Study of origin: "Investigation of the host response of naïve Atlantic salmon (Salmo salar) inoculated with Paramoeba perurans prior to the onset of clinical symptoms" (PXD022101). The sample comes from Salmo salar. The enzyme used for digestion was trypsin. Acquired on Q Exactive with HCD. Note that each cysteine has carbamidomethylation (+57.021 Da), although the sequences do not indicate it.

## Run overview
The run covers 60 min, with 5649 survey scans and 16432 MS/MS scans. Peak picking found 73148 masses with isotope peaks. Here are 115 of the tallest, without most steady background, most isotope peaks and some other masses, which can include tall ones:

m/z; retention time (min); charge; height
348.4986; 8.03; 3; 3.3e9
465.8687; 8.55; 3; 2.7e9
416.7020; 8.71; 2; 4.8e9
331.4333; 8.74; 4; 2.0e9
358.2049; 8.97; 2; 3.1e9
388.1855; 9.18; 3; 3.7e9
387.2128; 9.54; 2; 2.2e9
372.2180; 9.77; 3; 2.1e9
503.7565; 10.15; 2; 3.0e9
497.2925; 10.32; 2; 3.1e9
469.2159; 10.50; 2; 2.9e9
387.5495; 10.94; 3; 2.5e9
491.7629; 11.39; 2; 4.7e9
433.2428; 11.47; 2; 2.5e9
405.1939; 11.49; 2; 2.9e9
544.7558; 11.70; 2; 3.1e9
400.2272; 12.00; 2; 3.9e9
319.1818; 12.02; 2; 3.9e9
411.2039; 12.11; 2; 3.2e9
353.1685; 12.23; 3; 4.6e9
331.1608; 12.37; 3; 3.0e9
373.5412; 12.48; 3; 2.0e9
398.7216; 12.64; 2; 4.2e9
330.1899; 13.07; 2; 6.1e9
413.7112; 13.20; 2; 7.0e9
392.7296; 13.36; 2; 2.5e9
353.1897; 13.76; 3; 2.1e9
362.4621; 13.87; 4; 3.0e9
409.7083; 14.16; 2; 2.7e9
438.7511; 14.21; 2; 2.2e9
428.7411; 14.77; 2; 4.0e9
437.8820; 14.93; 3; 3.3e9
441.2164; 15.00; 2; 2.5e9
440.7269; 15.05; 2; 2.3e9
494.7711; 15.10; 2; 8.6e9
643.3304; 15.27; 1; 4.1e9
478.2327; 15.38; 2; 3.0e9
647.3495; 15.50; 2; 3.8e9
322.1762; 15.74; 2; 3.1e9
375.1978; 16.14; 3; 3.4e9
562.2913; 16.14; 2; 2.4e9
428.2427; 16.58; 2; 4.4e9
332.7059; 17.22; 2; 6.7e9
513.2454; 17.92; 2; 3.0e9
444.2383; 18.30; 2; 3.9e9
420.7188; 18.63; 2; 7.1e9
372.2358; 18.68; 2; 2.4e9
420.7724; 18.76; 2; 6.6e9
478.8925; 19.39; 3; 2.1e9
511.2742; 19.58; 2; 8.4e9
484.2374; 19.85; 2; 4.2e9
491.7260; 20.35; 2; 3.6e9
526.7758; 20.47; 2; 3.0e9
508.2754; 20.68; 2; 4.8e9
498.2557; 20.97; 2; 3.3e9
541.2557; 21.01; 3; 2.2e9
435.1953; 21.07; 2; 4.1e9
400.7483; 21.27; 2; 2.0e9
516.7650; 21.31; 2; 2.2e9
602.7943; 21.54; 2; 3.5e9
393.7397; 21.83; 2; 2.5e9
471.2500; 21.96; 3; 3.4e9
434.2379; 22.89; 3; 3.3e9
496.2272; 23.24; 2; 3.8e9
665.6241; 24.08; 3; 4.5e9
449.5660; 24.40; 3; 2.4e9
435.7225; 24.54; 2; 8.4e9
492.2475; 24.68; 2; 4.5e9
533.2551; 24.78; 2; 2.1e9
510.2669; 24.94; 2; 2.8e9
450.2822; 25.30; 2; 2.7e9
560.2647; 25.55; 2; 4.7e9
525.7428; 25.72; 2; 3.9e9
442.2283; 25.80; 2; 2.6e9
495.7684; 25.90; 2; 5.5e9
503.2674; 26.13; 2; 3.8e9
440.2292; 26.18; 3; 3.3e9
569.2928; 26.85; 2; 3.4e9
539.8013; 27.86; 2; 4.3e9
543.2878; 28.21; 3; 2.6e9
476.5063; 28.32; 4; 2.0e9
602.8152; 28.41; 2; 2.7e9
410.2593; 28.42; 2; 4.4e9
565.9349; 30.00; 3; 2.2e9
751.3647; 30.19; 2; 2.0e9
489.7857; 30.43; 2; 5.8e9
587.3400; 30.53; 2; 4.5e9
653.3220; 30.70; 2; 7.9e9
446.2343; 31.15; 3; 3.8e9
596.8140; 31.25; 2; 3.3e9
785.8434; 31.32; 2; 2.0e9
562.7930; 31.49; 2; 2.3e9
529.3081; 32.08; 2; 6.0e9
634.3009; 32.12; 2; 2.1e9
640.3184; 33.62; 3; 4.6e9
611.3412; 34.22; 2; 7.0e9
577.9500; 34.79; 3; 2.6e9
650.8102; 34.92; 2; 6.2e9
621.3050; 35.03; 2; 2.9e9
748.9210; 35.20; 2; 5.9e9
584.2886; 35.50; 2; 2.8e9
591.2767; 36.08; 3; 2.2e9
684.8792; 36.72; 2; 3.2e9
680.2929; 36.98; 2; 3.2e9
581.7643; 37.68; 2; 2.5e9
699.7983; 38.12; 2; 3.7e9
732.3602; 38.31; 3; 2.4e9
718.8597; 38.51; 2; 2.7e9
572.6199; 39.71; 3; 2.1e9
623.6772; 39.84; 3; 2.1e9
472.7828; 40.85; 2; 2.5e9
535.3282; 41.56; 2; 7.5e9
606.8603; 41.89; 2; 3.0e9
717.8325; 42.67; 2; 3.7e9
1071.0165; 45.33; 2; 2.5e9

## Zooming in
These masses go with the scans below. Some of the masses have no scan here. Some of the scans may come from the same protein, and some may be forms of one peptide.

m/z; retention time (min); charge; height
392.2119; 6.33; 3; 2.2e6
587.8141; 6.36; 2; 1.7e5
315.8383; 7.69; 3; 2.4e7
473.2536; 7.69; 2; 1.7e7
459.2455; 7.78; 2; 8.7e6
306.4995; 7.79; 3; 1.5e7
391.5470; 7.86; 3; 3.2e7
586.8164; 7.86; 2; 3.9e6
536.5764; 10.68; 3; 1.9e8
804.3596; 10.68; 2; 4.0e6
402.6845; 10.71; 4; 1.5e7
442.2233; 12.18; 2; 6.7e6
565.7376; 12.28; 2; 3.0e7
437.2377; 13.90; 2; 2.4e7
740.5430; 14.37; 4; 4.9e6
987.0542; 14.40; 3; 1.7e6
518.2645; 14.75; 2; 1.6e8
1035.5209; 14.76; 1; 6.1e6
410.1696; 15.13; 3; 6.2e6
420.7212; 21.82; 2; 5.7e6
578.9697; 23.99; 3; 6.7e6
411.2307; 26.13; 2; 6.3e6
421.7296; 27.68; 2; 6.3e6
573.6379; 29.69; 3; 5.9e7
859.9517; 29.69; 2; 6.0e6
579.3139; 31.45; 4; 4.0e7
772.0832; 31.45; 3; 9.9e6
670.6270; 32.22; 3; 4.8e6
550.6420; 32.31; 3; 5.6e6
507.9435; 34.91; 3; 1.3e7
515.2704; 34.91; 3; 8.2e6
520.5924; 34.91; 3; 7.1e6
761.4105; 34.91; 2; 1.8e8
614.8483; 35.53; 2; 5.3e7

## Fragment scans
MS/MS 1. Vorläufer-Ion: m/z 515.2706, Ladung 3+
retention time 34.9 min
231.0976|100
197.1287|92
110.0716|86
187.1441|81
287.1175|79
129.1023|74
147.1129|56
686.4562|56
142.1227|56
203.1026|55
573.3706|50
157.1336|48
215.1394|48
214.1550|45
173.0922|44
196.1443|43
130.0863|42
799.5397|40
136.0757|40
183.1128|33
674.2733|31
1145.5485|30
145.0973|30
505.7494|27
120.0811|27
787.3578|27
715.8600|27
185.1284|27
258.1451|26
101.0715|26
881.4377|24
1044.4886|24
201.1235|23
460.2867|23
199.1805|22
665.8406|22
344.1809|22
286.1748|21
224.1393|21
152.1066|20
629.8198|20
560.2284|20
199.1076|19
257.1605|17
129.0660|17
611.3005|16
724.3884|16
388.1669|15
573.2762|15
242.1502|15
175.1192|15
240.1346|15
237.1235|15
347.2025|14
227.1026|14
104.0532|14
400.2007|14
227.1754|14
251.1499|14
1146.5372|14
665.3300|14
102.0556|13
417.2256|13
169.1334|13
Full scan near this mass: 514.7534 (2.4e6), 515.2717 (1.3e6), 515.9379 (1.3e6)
Possible sequences:
- ITALTYEVNELQK with a sodium ion in place of a proton (+21.982 Da); the site is not settled (very likely, 90%)
Assignments:
101.07,immonium Q
102.06,immonium E
129.10,y1-H2O
130.09,y1-NH3
136.08,immonium Y
147.11,y1
187.14,a2
197.13,b2-H2O
215.14,b2
257.16,y2-H2O
258.15,y2-NH3
286.17,b3
573.28,y9(2+)
629.82,y10(2+)
665.33,y11(2+)
715.86,y12(2+)
881.44,y7
1044.49,y8
1145.55,y9

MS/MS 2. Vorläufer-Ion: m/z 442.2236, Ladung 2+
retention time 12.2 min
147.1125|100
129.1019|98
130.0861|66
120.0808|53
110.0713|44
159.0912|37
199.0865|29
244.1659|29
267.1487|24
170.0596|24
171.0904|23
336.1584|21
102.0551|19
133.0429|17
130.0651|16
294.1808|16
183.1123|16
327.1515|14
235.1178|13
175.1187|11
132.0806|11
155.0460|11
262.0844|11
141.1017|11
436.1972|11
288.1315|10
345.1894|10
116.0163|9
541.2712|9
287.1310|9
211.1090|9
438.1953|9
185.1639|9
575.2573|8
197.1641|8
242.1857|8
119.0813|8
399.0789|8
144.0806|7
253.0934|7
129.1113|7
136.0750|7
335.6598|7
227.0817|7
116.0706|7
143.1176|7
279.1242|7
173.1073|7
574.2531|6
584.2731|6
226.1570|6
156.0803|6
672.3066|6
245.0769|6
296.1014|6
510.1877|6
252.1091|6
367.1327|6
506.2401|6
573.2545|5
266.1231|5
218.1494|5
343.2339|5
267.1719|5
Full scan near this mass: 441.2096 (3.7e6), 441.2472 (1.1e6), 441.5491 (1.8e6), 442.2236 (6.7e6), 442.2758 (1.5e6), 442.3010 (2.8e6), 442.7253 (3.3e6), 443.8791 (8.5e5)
Possible sequences: no reliable match

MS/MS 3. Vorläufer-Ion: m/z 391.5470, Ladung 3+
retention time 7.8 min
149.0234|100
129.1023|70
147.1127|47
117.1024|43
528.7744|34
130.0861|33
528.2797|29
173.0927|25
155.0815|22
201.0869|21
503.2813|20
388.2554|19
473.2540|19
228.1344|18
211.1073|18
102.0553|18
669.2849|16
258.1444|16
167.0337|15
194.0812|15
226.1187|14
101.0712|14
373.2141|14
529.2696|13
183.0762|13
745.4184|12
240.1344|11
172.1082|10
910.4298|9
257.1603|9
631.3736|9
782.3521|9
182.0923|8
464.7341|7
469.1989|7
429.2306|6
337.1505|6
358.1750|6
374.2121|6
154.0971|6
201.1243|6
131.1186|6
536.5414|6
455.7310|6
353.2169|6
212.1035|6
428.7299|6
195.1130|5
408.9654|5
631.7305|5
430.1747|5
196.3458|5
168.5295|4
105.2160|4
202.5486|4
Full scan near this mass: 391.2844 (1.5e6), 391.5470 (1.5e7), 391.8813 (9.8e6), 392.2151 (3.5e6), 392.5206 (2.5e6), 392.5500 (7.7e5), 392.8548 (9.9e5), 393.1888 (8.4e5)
Possible sequences:
- VQAENKDLQK (near certain, 99%)
Assignments:
101.07,immonium Q
102.06,immonium E
129.10,y1-H2O
130.09,y1-NH3
147.11,y1
211.11,b2-NH3
228.13,b2
257.16,y2-H2O
258.14,y2-NH3
358.18,internal-NKD
373.21,y6(2+)
388.26,y3
428.73,y7-H2O(2+)
473.25,y8(2+)
503.28,y4
528.28,y9-H2O(2+)
528.77,y9-NH3(2+)
631.37,y5
745.42,y6

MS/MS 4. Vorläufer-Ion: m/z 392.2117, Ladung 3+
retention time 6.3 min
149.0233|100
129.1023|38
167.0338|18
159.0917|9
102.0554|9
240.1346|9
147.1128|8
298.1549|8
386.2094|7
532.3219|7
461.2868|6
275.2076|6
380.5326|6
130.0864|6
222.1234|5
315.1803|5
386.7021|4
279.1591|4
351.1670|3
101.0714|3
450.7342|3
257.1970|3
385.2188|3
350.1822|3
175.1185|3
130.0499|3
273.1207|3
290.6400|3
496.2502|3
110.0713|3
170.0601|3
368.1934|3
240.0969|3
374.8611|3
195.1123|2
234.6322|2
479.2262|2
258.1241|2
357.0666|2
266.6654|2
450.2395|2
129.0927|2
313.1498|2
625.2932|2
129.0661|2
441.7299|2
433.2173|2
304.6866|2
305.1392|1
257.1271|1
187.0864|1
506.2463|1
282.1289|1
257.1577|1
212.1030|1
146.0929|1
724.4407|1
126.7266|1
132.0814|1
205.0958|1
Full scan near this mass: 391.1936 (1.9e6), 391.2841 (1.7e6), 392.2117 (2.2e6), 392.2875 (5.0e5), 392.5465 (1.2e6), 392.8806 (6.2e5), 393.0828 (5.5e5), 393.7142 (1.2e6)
Possible sequences:
- EKQQEAWKK (near certain, 99%)
Assignments:
101.07,immonium Q
102.06,a1
129.10,y1-H2O
130.09,y1-NH3
147.11,y1
159.09,immonium W
240.13,b2-H2O
257.20,y2-H2O
266.67,y4(2+)
275.21,y2
313.15,b5-H2O(2+)
368.19,b3-H2O
385.22,internal-KQQ
386.70,y6-NH3(2+)
450.24,y7-H2O(2+)
450.73,y7-NH3(2+)
461.29,y3
496.25,b4-H2O
506.25,b8-NH3(2+)
532.32,y4
625.29,b5-H2O

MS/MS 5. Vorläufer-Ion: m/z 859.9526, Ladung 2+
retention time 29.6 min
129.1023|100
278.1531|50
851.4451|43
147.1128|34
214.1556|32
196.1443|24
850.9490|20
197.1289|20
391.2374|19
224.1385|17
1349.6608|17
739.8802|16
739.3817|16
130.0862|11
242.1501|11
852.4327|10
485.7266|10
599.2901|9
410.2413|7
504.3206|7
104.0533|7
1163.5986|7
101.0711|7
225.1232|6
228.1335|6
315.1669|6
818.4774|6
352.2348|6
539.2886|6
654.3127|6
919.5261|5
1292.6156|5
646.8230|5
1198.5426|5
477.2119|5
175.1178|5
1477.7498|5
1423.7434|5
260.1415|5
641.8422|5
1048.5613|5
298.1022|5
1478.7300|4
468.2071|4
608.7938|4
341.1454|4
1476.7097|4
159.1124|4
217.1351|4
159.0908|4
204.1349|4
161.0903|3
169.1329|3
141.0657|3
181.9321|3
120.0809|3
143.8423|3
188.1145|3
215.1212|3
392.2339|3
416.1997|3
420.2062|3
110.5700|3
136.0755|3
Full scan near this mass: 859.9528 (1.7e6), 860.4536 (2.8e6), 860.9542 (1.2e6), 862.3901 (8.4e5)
Possible sequences:
- QLKGEDETSVQLIMK (near certain, 99%)
Assignments:
101.07,a1
104.05,immonium M
129.10,y1-H2O
130.09,y1-NH3
147.11,y1
214.16,a2
224.14,b2-H2O
225.12,b2-NH3
228.13,internal-VQ
242.15,b2
260.14,y2-H2O
278.15,y2
315.17,internal-KGE
352.23,b3-H2O
391.24,y3
410.24,b4-NH3
485.73,b9-H2O(2+)
504.32,y4
599.29,b11-H2O(2+)
646.82,y11(2+)
654.31,b6-NH3
739.38,y13(2+)
739.88,y13(2+) 13C
818.48,y7
850.95,precursor-H2O(2+)
851.45,precursor-NH3(2+)
919.53,y8
1048.56,y9
1163.60,y10
1349.66,y12
1423.74,b13-H2O
1477.75,y13

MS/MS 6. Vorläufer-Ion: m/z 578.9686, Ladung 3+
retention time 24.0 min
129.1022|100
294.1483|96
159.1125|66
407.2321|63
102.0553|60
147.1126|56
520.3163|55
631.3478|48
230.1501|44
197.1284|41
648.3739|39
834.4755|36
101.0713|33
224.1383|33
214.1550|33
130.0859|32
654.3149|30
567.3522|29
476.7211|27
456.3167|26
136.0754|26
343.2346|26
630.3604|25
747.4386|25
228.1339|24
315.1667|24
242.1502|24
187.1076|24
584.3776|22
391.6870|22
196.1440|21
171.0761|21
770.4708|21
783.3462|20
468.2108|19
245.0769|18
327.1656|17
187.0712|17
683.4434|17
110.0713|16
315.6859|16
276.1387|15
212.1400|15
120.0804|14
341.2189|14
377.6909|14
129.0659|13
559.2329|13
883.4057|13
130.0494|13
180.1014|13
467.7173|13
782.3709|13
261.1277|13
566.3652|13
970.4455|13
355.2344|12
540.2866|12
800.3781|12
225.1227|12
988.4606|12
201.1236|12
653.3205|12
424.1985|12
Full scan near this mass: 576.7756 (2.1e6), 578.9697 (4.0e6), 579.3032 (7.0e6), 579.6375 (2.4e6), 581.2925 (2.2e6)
Compared with scan 5, this peptide measures about 15.99 Da heavier. Recurring here: that scan's b2 and y1. Shifted by that mass: that scan's y2 to 294.15, y3 to 407.23, y4 to 520.32, y7 to 834.48.
Possible sequences:
- QLKGEDETSVQLIM[+15.9949]K (near certain, 99%)
Assignments:
101.07,a1
102.06,immonium E
129.10,y1-H2O
130.09,y1-NH3
147.11,y1
159.11,internal-SV-CO
187.07,internal-GE
187.11,internal-SV
214.16,a2
224.14,b2-H2O
225.12,b2-NH3
228.13,internal-VQ
230.15,y2-CH4SO
242.15,b2
245.08,internal-ED
261.13,internal-IM[+15.9949]
276.14,y2-H2O
294.15,y2
315.17,internal-KGE
327.17,b6-H2O(2+)
341.22,internal-VQL
343.23,y3-CH4SO
355.23,internal-QLI
391.69,b7-H2O(2+)
407.23,y3
456.32,y4-CH4SO
520.32,y4
584.38,y5-CH4SO
631.35,y5-NH3
648.37,y5
653.32,b6-H2O
654.31,b6-NH3
683.44,y6-CH4SO
747.44,y6
782.37,b7-H2O
783.35,b7-NH3
800.38,b7
834.48,y7
970.45,b9-H2O
988.46,b9

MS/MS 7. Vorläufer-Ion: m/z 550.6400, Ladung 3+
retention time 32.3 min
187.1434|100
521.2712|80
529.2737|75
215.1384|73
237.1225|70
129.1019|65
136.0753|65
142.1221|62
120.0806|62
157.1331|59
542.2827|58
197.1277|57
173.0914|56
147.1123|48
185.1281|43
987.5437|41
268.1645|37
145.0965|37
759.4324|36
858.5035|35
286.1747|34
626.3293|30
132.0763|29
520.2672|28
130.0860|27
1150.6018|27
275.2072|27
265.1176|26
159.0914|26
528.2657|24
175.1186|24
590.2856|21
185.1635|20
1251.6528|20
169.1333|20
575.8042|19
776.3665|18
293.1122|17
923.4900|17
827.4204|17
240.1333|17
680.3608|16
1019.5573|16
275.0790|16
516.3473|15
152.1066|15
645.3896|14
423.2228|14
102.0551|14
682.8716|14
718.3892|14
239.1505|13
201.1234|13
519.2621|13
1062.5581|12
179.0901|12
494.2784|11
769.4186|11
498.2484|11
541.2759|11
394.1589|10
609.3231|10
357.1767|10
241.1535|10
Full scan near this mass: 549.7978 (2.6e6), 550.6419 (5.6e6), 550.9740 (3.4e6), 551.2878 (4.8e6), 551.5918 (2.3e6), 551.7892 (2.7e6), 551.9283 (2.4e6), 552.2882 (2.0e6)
Against scan 1, this peptide measures about 106.11 Da heavier. The peaks in common include that scan's b2, b3 and y1. Shifted by that mass, divided by the ion's charge: scan 1's y7 to 987.54 (y8 here), y8 to 1150.60 (y9 here), y9 to 1251.65 (y10 here), y9(2+) to 626.33 (y10(2+) here), y10(2+) to 682.87 (y11(2+) here).
Possible sequences:
- ITALTYEVNELQKK (near certain, 99%)
Assignments:
102.06,immonium E
129.10,y1-H2O
130.09,y1-NH3
136.08,immonium Y
147.11,y1
187.14,a2
197.13,b2-H2O
215.14,b2
268.16,b3-H2O
275.21,y2
286.17,b3
357.18,internal-NEL
394.16,internal-TYE
494.28,y8(2+)
516.35,y4
575.80,y9(2+)
626.33,y10(2+)
645.39,y5
682.87,y11(2+)
718.39,y12(2+)
759.43,y6
858.50,y7
987.54,y8
1150.60,y9
1251.65,y10

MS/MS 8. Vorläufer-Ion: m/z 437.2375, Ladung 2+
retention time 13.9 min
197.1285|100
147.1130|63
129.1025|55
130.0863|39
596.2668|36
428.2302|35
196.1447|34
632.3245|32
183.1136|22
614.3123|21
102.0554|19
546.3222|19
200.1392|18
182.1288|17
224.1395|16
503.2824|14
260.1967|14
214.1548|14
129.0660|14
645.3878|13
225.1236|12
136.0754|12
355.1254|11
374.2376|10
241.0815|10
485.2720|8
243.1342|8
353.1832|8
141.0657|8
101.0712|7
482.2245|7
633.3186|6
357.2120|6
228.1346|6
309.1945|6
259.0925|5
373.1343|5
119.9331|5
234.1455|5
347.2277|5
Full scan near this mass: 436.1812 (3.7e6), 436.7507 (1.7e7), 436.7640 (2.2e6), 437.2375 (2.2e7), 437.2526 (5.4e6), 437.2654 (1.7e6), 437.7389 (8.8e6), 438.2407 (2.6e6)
Possible sequences:
- QLEENIK (near certain, 99%)
Assignments:
101.07,a1
102.06,immonium E
129.10,y1-H2O
130.09,y1-NH3
147.11,y1
200.14,internal-NI-CO
214.15,a2
224.14,b2-H2O
225.12,b2-NH3
228.13,internal-NI
241.08,internal-EE-H2O
243.13,internal-LE
259.09,internal-EE
260.20,y2
353.18,b3-H2O
355.13,internal-EEN-H2O
357.21,y3-NH3
373.13,internal-EEN
374.24,y3
428.23,precursor-H2O(2+)
482.22,b4-H2O
485.27,y4-H2O
503.28,y4
596.27,b5-H2O
614.31,y5-H2O
632.32,y5

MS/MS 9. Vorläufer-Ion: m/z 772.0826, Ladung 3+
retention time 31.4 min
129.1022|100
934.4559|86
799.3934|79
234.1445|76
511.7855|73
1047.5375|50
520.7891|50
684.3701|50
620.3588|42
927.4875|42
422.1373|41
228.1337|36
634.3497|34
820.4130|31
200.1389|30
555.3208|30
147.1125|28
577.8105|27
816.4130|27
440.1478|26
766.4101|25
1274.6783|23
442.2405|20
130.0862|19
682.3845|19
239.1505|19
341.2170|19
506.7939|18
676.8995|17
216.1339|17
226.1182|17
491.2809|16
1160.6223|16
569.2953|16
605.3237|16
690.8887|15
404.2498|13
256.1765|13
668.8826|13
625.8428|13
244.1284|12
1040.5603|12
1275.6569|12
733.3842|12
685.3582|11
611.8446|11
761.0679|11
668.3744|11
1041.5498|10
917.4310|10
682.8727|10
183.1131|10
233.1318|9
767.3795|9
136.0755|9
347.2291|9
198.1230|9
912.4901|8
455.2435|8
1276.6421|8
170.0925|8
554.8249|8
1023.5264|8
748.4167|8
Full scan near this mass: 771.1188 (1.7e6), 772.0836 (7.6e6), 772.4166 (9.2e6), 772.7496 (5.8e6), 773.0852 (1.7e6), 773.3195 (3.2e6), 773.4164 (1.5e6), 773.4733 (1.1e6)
Possible sequences:
- VRGELEDKINLLNSQNSGISK (near certain, 99%)
Assignments:
129.10,y1-H2O
130.09,y1-NH3
147.11,y1
200.14,internal-IN-CO
216.13,y2-H2O
228.13,internal-IN
234.14,y2
239.15,b2-NH3
244.13,internal-DK
256.18,b2
341.22,internal-INL
347.23,y3
404.25,y4
442.24,b4
455.24,b8-H2O(2+)
491.28,y5
511.79,b9-H2O(2+)
520.79,b9(2+)
555.32,b5
569.30,b10-NH3(2+)
577.81,b10(2+)
605.32,y6
625.84,b11-NH3(2+)
634.35,b11(2+)
682.38,b12-NH3(2+)
684.37,b6
690.89,b12(2+)
733.38,y7
766.41,precursor-NH3(3+)
799.39,b7
820.41,y8
912.49,b16(2+)
917.43,y9-NH3
927.49,b8
934.46,y9
1047.54,y10
1160.62,y11
1274.68,y12

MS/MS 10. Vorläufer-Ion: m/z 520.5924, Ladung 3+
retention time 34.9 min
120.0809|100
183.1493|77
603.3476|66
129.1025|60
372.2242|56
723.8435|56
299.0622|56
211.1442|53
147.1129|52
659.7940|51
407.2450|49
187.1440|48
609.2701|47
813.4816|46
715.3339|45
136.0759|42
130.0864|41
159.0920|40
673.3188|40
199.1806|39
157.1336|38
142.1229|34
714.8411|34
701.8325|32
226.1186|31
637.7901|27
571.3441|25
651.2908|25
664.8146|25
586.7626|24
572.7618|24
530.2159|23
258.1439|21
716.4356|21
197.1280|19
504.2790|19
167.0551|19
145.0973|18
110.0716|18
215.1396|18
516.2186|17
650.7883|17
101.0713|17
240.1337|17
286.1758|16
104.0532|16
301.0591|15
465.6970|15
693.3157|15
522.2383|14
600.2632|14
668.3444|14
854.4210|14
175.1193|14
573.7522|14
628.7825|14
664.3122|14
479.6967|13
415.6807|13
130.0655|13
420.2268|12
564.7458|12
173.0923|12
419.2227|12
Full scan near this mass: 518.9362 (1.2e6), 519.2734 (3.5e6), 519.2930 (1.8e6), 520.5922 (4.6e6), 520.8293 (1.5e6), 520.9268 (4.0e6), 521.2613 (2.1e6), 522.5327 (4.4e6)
Possible sequences:
- ITALTYEVNELQK plus a calcium ion in place of two protons (+37.947 Da), site not determined (toss-up, 40%)
Assignments:
101.07,immonium Q
129.10,y1-H2O
130.09,y1-NH3
136.08,immonium Y
147.11,y1
187.14,a2
197.13,b2-H2O
215.14,b2
258.14,y2-NH3
286.18,b3
664.31,y11-H2O(2+)
673.32,y11(2+)
714.84,y12-H2O(2+)
715.33,y12-NH3(2+)
723.84,y12(2+)

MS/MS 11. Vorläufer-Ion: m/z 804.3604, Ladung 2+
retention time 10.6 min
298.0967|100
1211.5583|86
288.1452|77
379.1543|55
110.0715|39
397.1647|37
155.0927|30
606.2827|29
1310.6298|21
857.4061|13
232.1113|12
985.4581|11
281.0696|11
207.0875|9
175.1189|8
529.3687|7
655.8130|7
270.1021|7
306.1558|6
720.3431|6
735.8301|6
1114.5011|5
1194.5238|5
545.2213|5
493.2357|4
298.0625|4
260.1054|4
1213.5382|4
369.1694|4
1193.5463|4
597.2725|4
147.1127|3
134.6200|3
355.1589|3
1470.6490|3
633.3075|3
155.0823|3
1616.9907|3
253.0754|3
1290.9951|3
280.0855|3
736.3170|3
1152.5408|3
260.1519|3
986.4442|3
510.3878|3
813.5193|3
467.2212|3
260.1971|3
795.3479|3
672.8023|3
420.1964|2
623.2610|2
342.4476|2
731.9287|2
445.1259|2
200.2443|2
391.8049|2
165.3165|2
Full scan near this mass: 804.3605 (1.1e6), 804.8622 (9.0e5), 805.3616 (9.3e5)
Possible sequences:
- HCVPEGAHSCGQIR (near certain, 99%)
Assignments:
110.07,immonium H
175.12,y1
232.11,internal-CV-CO
260.11,internal-CV
270.10,a2
280.09,b2-H2O
298.10,b2
355.16,internal-PEGA
369.17,a3
379.15,b3-H2O
397.16,b3
420.20,y7-H2O(2+)
493.24,y9(2+)
597.27,y11-H2O(2+)
606.28,y11(2+)
623.26,b5
633.31,y5
655.81,y12(2+)
720.34,y6
735.83,y13(2+)
795.35,precursor-H2O(2+)
857.41,y7
985.46,y9
1114.50,y10
1193.55,y11-H2O
1194.52,y11-NH3
1211.56,y11
1310.63,y12
1470.65,y13

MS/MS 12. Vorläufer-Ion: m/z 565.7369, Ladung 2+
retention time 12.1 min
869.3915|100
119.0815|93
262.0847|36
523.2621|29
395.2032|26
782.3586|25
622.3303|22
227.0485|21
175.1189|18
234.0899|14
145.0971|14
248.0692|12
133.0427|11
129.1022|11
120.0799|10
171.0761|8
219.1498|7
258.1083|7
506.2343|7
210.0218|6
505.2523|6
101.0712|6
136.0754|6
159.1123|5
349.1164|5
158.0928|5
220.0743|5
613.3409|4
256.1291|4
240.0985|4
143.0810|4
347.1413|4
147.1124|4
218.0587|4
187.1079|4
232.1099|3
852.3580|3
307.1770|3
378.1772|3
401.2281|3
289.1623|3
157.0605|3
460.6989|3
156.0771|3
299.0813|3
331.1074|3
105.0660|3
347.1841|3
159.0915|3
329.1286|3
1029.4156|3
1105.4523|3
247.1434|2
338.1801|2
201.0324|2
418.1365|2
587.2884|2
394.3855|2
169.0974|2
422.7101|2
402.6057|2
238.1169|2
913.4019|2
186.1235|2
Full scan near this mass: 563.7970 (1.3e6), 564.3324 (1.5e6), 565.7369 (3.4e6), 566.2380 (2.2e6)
Possible sequences:
- TCSCVQGYR (near certain, 99%)
Assignments:
101.07,immonium Q
133.04,immonium C(cam)
136.08,immonium Y
158.09,y1-NH3
175.12,y1
220.07,internal-CS-CO
234.09,a2
248.07,internal-CS
262.08,b2
331.11,b3-H2O
338.18,y2
349.12,b3
378.18,y3-NH3
395.20,y3
505.25,y4-H2O
506.23,y4-NH3
523.26,y4
622.33,y5
782.36,y6
852.36,y7-NH3
869.39,y7
1029.42,y8

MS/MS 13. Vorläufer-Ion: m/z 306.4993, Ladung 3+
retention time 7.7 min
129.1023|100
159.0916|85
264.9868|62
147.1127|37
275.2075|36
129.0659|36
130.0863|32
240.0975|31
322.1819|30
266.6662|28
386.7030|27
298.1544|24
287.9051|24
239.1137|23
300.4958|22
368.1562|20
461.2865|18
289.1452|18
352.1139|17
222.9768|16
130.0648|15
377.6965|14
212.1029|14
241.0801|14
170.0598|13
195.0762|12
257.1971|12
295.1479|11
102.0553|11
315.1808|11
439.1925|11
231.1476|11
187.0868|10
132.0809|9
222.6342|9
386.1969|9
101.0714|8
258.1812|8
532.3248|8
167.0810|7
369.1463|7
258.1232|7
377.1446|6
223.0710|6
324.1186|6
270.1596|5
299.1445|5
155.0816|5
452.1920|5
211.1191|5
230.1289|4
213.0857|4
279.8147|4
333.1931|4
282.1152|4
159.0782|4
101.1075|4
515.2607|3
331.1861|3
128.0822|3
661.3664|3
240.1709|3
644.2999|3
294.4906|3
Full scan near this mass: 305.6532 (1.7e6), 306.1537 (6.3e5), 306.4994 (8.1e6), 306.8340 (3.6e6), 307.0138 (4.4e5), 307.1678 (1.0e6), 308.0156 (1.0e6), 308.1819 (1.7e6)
Relative to scan 4, the neutral mass is about 257.14 Da lighter. The peaks in common include scan 4's y1, y2, y3, y4 and y4(2+).
Possible sequences:
- QQEAWKK (near certain, 99%)
Assignments:
101.07,a1
101.11,immonium K
102.06,immonium E
129.10,y1-H2O
130.09,y1-NH3
147.11,y1
159.09,immonium W
222.63,y3-NH3(2+)
230.13,internal-AW-CO
231.15,y3(2+)
239.11,b2-H2O
240.10,b2-NH3
257.20,y2-H2O
258.12,internal-AW
258.18,y2-NH3
266.67,y4(2+)
275.21,y2
300.50,precursor-H2O(3+)
315.18,internal-WK
322.18,y5-H2O(2+)
331.19,y5(2+)
368.16,b3-H2O
386.20,b6(2+)
386.70,y6-NH3(2+)
439.19,b4-H2O
461.29,y3
515.26,internal-EAWK
532.32,y4
661.37,y5

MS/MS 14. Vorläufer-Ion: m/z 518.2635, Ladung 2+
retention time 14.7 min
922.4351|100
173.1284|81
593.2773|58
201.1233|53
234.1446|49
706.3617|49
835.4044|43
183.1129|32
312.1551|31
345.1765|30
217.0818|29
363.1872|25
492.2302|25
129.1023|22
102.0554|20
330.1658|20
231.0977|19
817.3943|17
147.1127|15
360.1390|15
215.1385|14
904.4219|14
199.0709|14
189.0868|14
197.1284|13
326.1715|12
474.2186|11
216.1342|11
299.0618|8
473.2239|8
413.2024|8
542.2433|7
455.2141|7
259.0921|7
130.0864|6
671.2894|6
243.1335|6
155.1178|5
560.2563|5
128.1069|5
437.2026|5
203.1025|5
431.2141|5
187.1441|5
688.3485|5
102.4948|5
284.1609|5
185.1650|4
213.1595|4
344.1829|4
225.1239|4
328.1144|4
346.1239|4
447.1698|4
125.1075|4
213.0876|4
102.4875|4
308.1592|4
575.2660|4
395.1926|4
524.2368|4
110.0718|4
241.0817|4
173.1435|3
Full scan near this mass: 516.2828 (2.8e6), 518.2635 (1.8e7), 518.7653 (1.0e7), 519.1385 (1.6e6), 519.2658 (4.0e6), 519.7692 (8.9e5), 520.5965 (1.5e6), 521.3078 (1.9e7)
Possible sequences:
- ISELTEESK (near certain, 99%)
Assignments:
102.06,immonium E
129.10,y1-H2O
130.09,y1-NH3
147.11,y1
173.13,a2
183.11,b2-H2O
187.14,internal-LT-CO
189.09,internal-SE-CO
197.13,internal-LT-H2O
199.07,internal-SE-H2O
201.12,b2
203.10,internal-TE-CO
213.09,internal-TE-H2O
215.14,internal-LT
216.13,y2-H2O
217.08,internal-SE
225.12,internal-EL-H2O
231.10,internal-TE
234.14,y2
241.08,internal-EE-H2O
243.13,internal-EL
259.09,internal-EE
312.16,b3-H2O
326.17,internal-ELT-H2O
328.11,internal-EES-H2O
330.17,b3
344.18,internal-ELT
345.18,y3-H2O
346.12,internal-EES
360.14,internal-TEE
363.19,y3
431.21,internal-SELT
447.17,internal-TEES
473.22,internal-ELTE
474.22,y4-H2O
492.23,y4
575.27,y5-H2O
593.28,y5
688.35,y6-H2O
706.36,y6
817.39,y7-H2O
835.40,y7
904.42,y8-H2O
922.44,y8

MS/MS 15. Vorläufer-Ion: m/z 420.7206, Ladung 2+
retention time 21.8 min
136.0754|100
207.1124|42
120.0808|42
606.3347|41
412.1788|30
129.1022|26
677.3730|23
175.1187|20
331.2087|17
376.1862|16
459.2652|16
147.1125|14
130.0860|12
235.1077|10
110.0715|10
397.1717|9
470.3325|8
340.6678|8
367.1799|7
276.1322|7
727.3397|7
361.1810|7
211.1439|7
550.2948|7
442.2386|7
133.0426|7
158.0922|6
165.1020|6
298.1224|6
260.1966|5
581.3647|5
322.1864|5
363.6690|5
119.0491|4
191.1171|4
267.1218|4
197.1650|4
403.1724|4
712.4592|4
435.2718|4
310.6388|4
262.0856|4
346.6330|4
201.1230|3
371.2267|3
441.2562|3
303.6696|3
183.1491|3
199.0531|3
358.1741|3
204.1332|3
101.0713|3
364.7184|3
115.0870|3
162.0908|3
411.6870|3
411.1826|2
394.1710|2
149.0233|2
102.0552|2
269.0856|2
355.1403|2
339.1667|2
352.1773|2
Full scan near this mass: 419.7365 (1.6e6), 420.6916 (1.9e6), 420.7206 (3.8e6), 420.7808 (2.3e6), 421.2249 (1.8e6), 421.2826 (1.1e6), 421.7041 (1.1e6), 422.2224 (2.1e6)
Possible sequences:
- YAFQGVR (very likely, 95%)
Assignments:
101.07,immonium Q
120.08,immonium F
136.08,immonium Y
158.09,y1-NH3
175.12,y1
207.11,a2
235.11,b2
276.13,internal-FQ
303.67,y5(2+)
331.21,y3
441.26,y4-H2O
442.24,y4-NH3
459.27,y4
606.33,y5
677.37,y6

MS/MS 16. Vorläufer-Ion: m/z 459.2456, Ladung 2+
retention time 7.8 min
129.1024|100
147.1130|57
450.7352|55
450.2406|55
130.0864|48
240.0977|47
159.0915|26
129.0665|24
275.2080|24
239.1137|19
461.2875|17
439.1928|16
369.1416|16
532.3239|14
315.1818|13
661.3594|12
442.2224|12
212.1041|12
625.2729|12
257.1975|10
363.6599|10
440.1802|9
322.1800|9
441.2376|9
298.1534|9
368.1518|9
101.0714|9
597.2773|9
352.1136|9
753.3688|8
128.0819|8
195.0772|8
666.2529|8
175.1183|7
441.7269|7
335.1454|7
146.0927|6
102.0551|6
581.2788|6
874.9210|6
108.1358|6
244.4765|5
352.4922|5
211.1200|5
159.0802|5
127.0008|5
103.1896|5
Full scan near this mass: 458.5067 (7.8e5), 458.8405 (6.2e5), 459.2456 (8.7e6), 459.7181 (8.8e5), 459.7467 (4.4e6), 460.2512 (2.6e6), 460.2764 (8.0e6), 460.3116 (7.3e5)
The same neutral mass as scan 13, in a different charge state and at about the same time. Recurring here: that scan's y1, y2, y3 and y4.
Possible sequences:
- QQEAWKK (near certain, 99%)
Assignments:
101.07,a1
102.06,immonium E
129.10,y1-H2O
130.09,y1-NH3
147.11,y1
159.09,immonium W
239.11,b2-H2O
240.10,b2-NH3
257.20,y2-H2O
275.21,y2
315.18,internal-WK
322.18,y5-H2O(2+)
369.14,b3-NH3
439.19,b4-H2O
440.18,b4-NH3
450.24,precursor-H2O(2+)
450.74,precursor-NH3(2+)
461.29,y3
532.32,y4
625.27,b5-H2O
753.37,b6-H2O

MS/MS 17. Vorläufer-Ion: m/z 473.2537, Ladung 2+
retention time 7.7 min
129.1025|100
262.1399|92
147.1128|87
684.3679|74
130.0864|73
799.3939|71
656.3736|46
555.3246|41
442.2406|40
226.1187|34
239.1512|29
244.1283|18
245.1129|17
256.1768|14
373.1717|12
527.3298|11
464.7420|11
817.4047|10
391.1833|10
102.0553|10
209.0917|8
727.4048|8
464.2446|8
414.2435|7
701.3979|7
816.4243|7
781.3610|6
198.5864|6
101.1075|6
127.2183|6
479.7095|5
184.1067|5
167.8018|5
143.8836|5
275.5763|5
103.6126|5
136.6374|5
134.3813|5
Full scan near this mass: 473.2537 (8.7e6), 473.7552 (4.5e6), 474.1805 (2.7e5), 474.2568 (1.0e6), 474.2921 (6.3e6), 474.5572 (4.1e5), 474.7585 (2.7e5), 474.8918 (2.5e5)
Compared with scan 9, the neutral mass is about 1368.73 Da lighter. Shared peaks include scan 9's b2, b4, b5, b6, b7 and y1.
Possible sequences:
- VRGELEDK (near certain, 99%)
Assignments:
101.11,immonium K
102.06,immonium E
129.10,y1-H2O
130.09,y1-NH3
147.11,y1
239.15,b2-NH3
244.13,y2-H2O
245.11,y2-NH3
256.18,b2
262.14,y2
373.17,y3-H2O
391.18,y3
414.24,a4
442.24,b4
464.24,precursor-H2O(2+)
464.74,precursor-NH3(2+)
527.33,a5
555.32,b5
656.37,a6
684.37,b6
799.39,b7

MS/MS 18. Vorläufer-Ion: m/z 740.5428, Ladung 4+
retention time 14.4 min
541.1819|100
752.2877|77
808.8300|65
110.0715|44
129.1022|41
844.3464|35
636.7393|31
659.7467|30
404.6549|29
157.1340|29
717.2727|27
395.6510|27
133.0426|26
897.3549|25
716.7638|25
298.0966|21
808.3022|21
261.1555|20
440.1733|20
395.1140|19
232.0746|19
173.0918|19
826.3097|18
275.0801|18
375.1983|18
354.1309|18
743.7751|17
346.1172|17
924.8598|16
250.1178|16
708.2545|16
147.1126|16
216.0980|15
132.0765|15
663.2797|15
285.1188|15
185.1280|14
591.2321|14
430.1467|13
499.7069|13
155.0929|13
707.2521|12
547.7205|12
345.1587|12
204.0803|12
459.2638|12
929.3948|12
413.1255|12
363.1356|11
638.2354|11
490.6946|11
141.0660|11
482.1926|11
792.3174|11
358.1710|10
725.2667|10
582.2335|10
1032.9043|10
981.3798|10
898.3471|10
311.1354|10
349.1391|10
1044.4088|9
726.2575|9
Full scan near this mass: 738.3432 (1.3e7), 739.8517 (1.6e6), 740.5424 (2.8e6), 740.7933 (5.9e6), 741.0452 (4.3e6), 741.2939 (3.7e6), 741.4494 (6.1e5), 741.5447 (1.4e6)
Possible sequences:
- HCDQPSTATNCAIANGGCDHECQNNK (near certain, 99%)
Assignments:
110.07,immonium H
129.10,y1-H2O
133.04,immonium C(cam)
147.11,y1
157.13,internal-AI-CO
173.09,internal-TA
185.13,internal-AI
204.08,internal-CA-CO
216.10,internal-TN
232.07,internal-CA
261.16,y2
275.08,internal-NC
298.10,b2
345.16,internal-CAI
346.12,internal-NCA
354.13,b6-H2O(2+)
358.17,y3-NH3
363.14,b6(2+)
375.20,y3
395.11,b3-H2O
404.65,b7-H2O(2+)
413.13,b3
440.17,y11(3+)
490.69,b9-H2O(2+)
499.71,b9(2+)
541.18,b4
547.72,b10-H2O(2+)
636.74,b11(2+)
638.24,b5
659.75,y11(2+)
663.28,y5
707.25,b6-H2O
716.76,y12(2+)
725.27,b6
743.78,y13-NH3(2+)
752.29,y13(2+)
792.32,y6
808.30,b7-H2O
808.83,y14(2+)
826.31,b7
844.35,y15(2+)
897.35,b8
929.39,y7
981.38,y17(2+)
1044.41,y8

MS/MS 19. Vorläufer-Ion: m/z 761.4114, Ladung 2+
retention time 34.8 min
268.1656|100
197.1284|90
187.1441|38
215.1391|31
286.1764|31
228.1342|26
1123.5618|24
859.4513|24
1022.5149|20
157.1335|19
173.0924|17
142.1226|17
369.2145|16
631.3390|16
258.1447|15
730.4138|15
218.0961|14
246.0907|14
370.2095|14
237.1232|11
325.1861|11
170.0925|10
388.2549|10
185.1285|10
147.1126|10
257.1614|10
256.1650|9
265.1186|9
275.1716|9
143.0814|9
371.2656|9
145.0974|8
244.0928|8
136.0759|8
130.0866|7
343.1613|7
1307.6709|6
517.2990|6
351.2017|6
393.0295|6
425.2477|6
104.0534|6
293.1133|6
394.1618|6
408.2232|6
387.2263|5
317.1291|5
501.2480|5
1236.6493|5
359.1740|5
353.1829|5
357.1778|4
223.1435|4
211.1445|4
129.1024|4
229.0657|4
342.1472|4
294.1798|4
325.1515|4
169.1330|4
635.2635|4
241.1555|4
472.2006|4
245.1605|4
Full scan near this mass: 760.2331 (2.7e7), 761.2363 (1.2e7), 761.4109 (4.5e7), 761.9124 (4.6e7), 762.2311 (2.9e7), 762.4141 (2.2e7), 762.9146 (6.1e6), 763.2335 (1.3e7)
Relative to scan 1, the neutral mass is about 21.98 Da lighter. The peaks in common include that scan's b2, b3 and y1. Shifted by that mass: that scan's y7 to 859.45, y8 to 1022.51, y9 to 1123.56.
Possible sequences:
- ITALTYEVNELQK (near certain, 99%)
Assignments:
129.10,y1-H2O
130.09,y1-NH3
136.08,immonium Y
145.10,internal-TA-CO
147.11,y1
157.13,internal-AL-CO
173.09,internal-TA
185.13,internal-AL
187.14,a2
197.13,b2-H2O
215.14,b2
237.12,internal-TY-CO
244.09,internal-NE
257.16,y2-H2O
258.14,y2-NH3
265.12,internal-TY
268.17,b3-H2O
275.17,y2
286.18,b3
293.11,internal-YE
325.15,internal-EVN-H2O
343.16,internal-EVN
357.18,internal-NEL
387.23,internal-TALT
388.25,y3
394.16,internal-TYE
472.20,internal-EVNE
517.30,y4
631.34,y5
730.41,y6
859.45,y7
1022.51,y8
1123.56,y9
1236.65,y10

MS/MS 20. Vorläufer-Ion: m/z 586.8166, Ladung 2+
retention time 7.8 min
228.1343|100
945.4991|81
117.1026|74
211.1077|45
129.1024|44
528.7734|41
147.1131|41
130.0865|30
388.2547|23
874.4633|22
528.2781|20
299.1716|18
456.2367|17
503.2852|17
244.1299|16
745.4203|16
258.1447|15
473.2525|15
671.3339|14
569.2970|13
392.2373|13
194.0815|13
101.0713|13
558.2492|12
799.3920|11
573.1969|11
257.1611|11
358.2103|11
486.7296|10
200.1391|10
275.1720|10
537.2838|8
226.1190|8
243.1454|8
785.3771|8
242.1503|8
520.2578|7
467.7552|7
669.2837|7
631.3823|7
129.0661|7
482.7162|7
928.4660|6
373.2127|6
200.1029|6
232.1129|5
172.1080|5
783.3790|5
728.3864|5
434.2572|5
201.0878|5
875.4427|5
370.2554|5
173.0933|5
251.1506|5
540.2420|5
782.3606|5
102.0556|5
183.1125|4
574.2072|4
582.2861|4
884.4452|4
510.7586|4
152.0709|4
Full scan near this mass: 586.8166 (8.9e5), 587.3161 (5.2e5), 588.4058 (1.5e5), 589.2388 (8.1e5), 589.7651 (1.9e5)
The same neutral mass as scan 3, at another charge and at about the same time. Shared peaks include that scan's b2, y1, y3, y4, y5, y6, y6(2+) and y8(2+).
Possible sequences:
- VQAENKDLQK (near certain, 99%)
Assignments:
101.07,immonium Q
102.06,immonium E
129.10,y1-H2O
130.09,y1-NH3
147.11,y1
172.11,internal-QA-CO
173.09,internal-AE-CO
200.10,internal-QA
200.14,a2
201.09,internal-AE
211.11,b2-NH3
228.13,b2
242.15,internal-LQ
243.15,internal-NK
244.13,internal-KD
257.16,y2-H2O
258.14,y2-NH3
275.17,y2
299.17,b3
373.21,y6(2+)
388.25,y3
473.25,y8(2+)
503.29,y4
528.28,y9-H2O(2+)
528.77,y9-NH3(2+)
537.28,y9(2+)
631.38,y5
728.39,y6-NH3
745.42,y6
785.38,b7
874.46,y7
928.47,y8-NH3
945.50,y8

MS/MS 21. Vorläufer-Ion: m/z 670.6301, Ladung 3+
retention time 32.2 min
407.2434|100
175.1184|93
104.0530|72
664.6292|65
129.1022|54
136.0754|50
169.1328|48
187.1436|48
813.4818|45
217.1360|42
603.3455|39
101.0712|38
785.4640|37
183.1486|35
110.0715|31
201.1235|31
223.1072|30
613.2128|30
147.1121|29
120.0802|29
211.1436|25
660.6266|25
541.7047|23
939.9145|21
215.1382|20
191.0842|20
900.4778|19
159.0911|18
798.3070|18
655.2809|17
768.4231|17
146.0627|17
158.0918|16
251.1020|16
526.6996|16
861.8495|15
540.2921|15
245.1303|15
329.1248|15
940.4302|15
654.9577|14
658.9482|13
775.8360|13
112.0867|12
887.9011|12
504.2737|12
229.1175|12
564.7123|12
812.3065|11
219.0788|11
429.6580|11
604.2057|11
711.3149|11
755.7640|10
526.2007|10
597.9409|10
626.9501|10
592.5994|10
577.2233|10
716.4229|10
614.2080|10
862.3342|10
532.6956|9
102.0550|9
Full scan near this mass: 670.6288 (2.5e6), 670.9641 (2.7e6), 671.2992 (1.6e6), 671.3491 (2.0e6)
Possible sequences:
- MSQLEQMSHDNGNLVLR + a calcium ion in place of two protons (+37.947 Da) (site open) (very likely, 90%)
Assignments:
101.07,immonium Q
104.05,immonium M
110.07,immonium H
112.09,immonium R-NH3
158.09,y1-NH3
175.12,y1
191.08,a2
219.08,b2
329.12,b3-H2O
597.94,y15(3+)
604.21,b10-H2O(2+)
613.21,b10(2+)
626.95,y16(3+)
664.63,precursor-H2O(3+)
755.76,b13(2+)
768.42,y7-NH3
775.84,y13(2+)
785.46,y7
812.31,b14(2+)
861.85,b15(2+)
887.90,y15-NH3(2+)
900.48,y8
939.91,y16(2+)

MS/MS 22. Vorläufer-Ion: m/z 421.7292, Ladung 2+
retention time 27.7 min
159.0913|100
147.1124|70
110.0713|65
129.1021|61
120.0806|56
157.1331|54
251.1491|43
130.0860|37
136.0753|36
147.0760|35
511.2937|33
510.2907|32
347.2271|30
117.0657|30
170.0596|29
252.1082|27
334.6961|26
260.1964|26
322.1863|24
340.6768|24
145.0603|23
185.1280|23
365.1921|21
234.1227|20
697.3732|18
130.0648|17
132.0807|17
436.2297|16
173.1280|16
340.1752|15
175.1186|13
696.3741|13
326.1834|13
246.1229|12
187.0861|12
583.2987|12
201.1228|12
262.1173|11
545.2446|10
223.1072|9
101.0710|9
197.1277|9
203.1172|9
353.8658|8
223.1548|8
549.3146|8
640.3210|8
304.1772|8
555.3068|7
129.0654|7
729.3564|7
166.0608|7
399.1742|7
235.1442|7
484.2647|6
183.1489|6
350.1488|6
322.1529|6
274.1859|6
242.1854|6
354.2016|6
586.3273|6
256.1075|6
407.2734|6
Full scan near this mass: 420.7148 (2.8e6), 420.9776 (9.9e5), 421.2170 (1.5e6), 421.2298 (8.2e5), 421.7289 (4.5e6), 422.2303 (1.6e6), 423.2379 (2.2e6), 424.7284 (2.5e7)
Possible sequences:
- LALHNFGA (very likely, 95%)
Assignments:
110.07,immonium H
120.08,immonium F
129.07,y2-H2O
147.08,y2
157.13,a2
185.13,b2
322.19,internal-ALH
340.18,b6-NH3(2+)
365.19,y7(2+)
399.17,internal-HNF
436.23,internal-ALHN
545.24,y5
549.31,b5
696.37,b6
729.36,y7

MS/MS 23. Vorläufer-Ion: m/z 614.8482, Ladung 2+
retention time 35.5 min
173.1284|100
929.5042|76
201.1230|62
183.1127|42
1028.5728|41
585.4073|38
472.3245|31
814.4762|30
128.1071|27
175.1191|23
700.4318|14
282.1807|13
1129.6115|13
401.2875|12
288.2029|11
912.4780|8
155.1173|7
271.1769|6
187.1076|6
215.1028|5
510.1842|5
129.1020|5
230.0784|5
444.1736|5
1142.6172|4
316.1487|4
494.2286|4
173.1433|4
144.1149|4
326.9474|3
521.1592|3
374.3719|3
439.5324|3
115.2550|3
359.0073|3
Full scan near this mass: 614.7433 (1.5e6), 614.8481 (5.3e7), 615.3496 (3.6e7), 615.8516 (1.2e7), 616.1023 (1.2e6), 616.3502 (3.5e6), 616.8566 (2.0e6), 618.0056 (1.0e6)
Possible sequences:
- VTVDNDIALLR (near certain, 99%)
Assignments:
173.13,a2
175.12,y1
183.11,b2-H2O
187.11,internal-VD-CO
201.12,b2
215.10,internal-VD
230.08,internal-DN
271.18,y2-NH3
282.18,b3-H2O
288.20,y2
316.15,internal-TVD
401.29,y3
444.17,internal-VDND
472.32,y4
585.41,y5
700.43,y6
814.48,y7
912.48,y8-NH3
929.50,y8
1028.57,y9
1129.61,y10

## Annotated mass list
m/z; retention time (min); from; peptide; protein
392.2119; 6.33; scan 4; EKQQEAWKK; Leucine-rich repeat-containing protein DDB_G0290503 isoform X1 (A0ABM3CUI0)
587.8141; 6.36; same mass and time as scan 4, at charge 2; EKQQEAWKK; Leucine-rich repeat-containing protein DDB_G0290503 isoform X1 (A0ABM3CUI0)
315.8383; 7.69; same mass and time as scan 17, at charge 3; VRGELEDK; Leucine-rich repeat-containing protein DDB_G0290503 isoform X1 (A0ABM3CUI0)
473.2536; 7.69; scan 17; VRGELEDK; Leucine-rich repeat-containing protein DDB_G0290503 isoform X1 (A0ABM3CUI0)
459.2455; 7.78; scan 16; QQEAWKK; Leucine-rich repeat-containing protein DDB_G0290503 isoform X1 (A0ABM3CUI0)
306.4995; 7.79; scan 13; QQEAWKK; Leucine-rich repeat-containing protein DDB_G0290503 isoform X1 (A0ABM3CUI0)
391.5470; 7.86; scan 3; VQAENKDLQK; Leucine-rich repeat-containing protein DDB_G0290503 isoform X1 (A0ABM3CUI0)
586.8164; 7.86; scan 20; VQAENKDLQK; Leucine-rich repeat-containing protein DDB_G0290503 isoform X1 (A0ABM3CUI0)
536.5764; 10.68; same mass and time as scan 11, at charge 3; HCVPEGAHSCGQIR; proc
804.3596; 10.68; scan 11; HCVPEGAHSCGQIR; proc
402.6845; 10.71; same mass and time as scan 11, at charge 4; HCVPEGAHSCGQIR; proc
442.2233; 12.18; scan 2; no label; -
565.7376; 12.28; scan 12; TCSCVQGYR; proc
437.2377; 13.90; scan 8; QLEENIK; Leucine-rich repeat-containing protein DDB_G0290503 isoform X1 (A0ABM3CUI0)
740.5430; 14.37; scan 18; HCDQPSTATNCAIANGGCDHECQNNK; proc
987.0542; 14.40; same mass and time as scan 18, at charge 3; HCDQPSTATNCAIANGGCDHECQNNK; proc
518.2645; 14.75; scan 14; ISELTEESK; Leucine-rich repeat-containing protein DDB_G0290503 isoform X1 (A0ABM3CUI0)
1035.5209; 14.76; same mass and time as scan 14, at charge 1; ISELTEESK; Leucine-rich repeat-containing protein DDB_G0290503 isoform X1 (A0ABM3CUI0)
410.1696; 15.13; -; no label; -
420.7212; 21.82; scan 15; YAFQGVR; Metalloendopeptidase (A0A1S3MA64)
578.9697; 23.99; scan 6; QLKGEDETSVQLIM[+15.9949]K; Leucine-rich repeat-containing protein DDB_G0290503 isoform X1 (A0ABM3CUI0)
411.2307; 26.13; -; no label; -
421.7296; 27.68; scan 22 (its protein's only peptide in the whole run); LALHNFGA; Nuclear transport factor 2 (A0ABM3ESD0) (rests on one peptide)
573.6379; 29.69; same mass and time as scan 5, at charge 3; QLKGEDETSVQLIMK; Leucine-rich repeat-containing protein DDB_G0290503 isoform X1 (A0ABM3CUI0)
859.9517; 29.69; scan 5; QLKGEDETSVQLIMK; Leucine-rich repeat-containing protein DDB_G0290503 isoform X1 (A0ABM3CUI0)
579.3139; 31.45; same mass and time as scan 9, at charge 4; VRGELEDKINLLNSQNSGISK; Leucine-rich repeat-containing protein DDB_G0290503 isoform X1 (A0ABM3CUI0)
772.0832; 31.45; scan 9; VRGELEDKINLLNSQNSGISK; Leucine-rich repeat-containing protein DDB_G0290503 isoform X1 (A0ABM3CUI0)
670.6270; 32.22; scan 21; MSQLEQMSHDNGNLVLR plus a calcium ion in place of two protons (+37.947 Da), site not determined; Leucine-rich repeat-containing protein DDB_G0290503 isoform X1 (A0ABM3CUI0)
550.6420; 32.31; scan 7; ITALTYEVNELQKK; Leucine-rich repeat-containing protein DDB_G0290503 isoform X1 (A0ABM3CUI0)
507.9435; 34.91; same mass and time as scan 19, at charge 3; ITALTYEVNELQK; Leucine-rich repeat-containing protein DDB_G0290503 isoform X1 (A0ABM3CUI0)
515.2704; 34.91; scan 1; ITALTYEVNELQK plus a sodium ion in place of a proton (+21.982 Da), site not determined; Leucine-rich repeat-containing protein DDB_G0290503 isoform X1 (A0ABM3CUI0)
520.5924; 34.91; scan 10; ITALTYEVNELQK and a calcium ion in place of two protons (+37.947 Da), position not fixed by the fragments (only a guess); Leucine-rich repeat-containing protein DDB_G0290503 isoform X1 (A0ABM3CUI0), if the peptide is right
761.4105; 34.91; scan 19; ITALTYEVNELQK; Leucine-rich repeat-containing protein DDB_G0290503 isoform X1 (A0ABM3CUI0)
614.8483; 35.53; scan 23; VTVDNDIALLR; proc

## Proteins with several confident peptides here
- Scans 1, 3, 4, 5, 6, 7, 8, 9, 13, 14, 16, 17, 19, 20 and 21: 11 peptides of Leucine-rich repeat-containing protein DDB_G0290503 isoform X1 (LOC106569441, A0ABM3CUI0). These scans cover residues 149-179, 290-298, 371-394, 437-446, 465-485 and 689-695 of its 2322 residues. Scan 10 may belong here too.
- Scans 11, 12, 18 and 23: 4 peptides of Vitamin K-dependent protein C (proc, A0A1S3LUK3). These scans cover residues 118-143, 149-157, 164-177 and 276-286 of its 429 residues.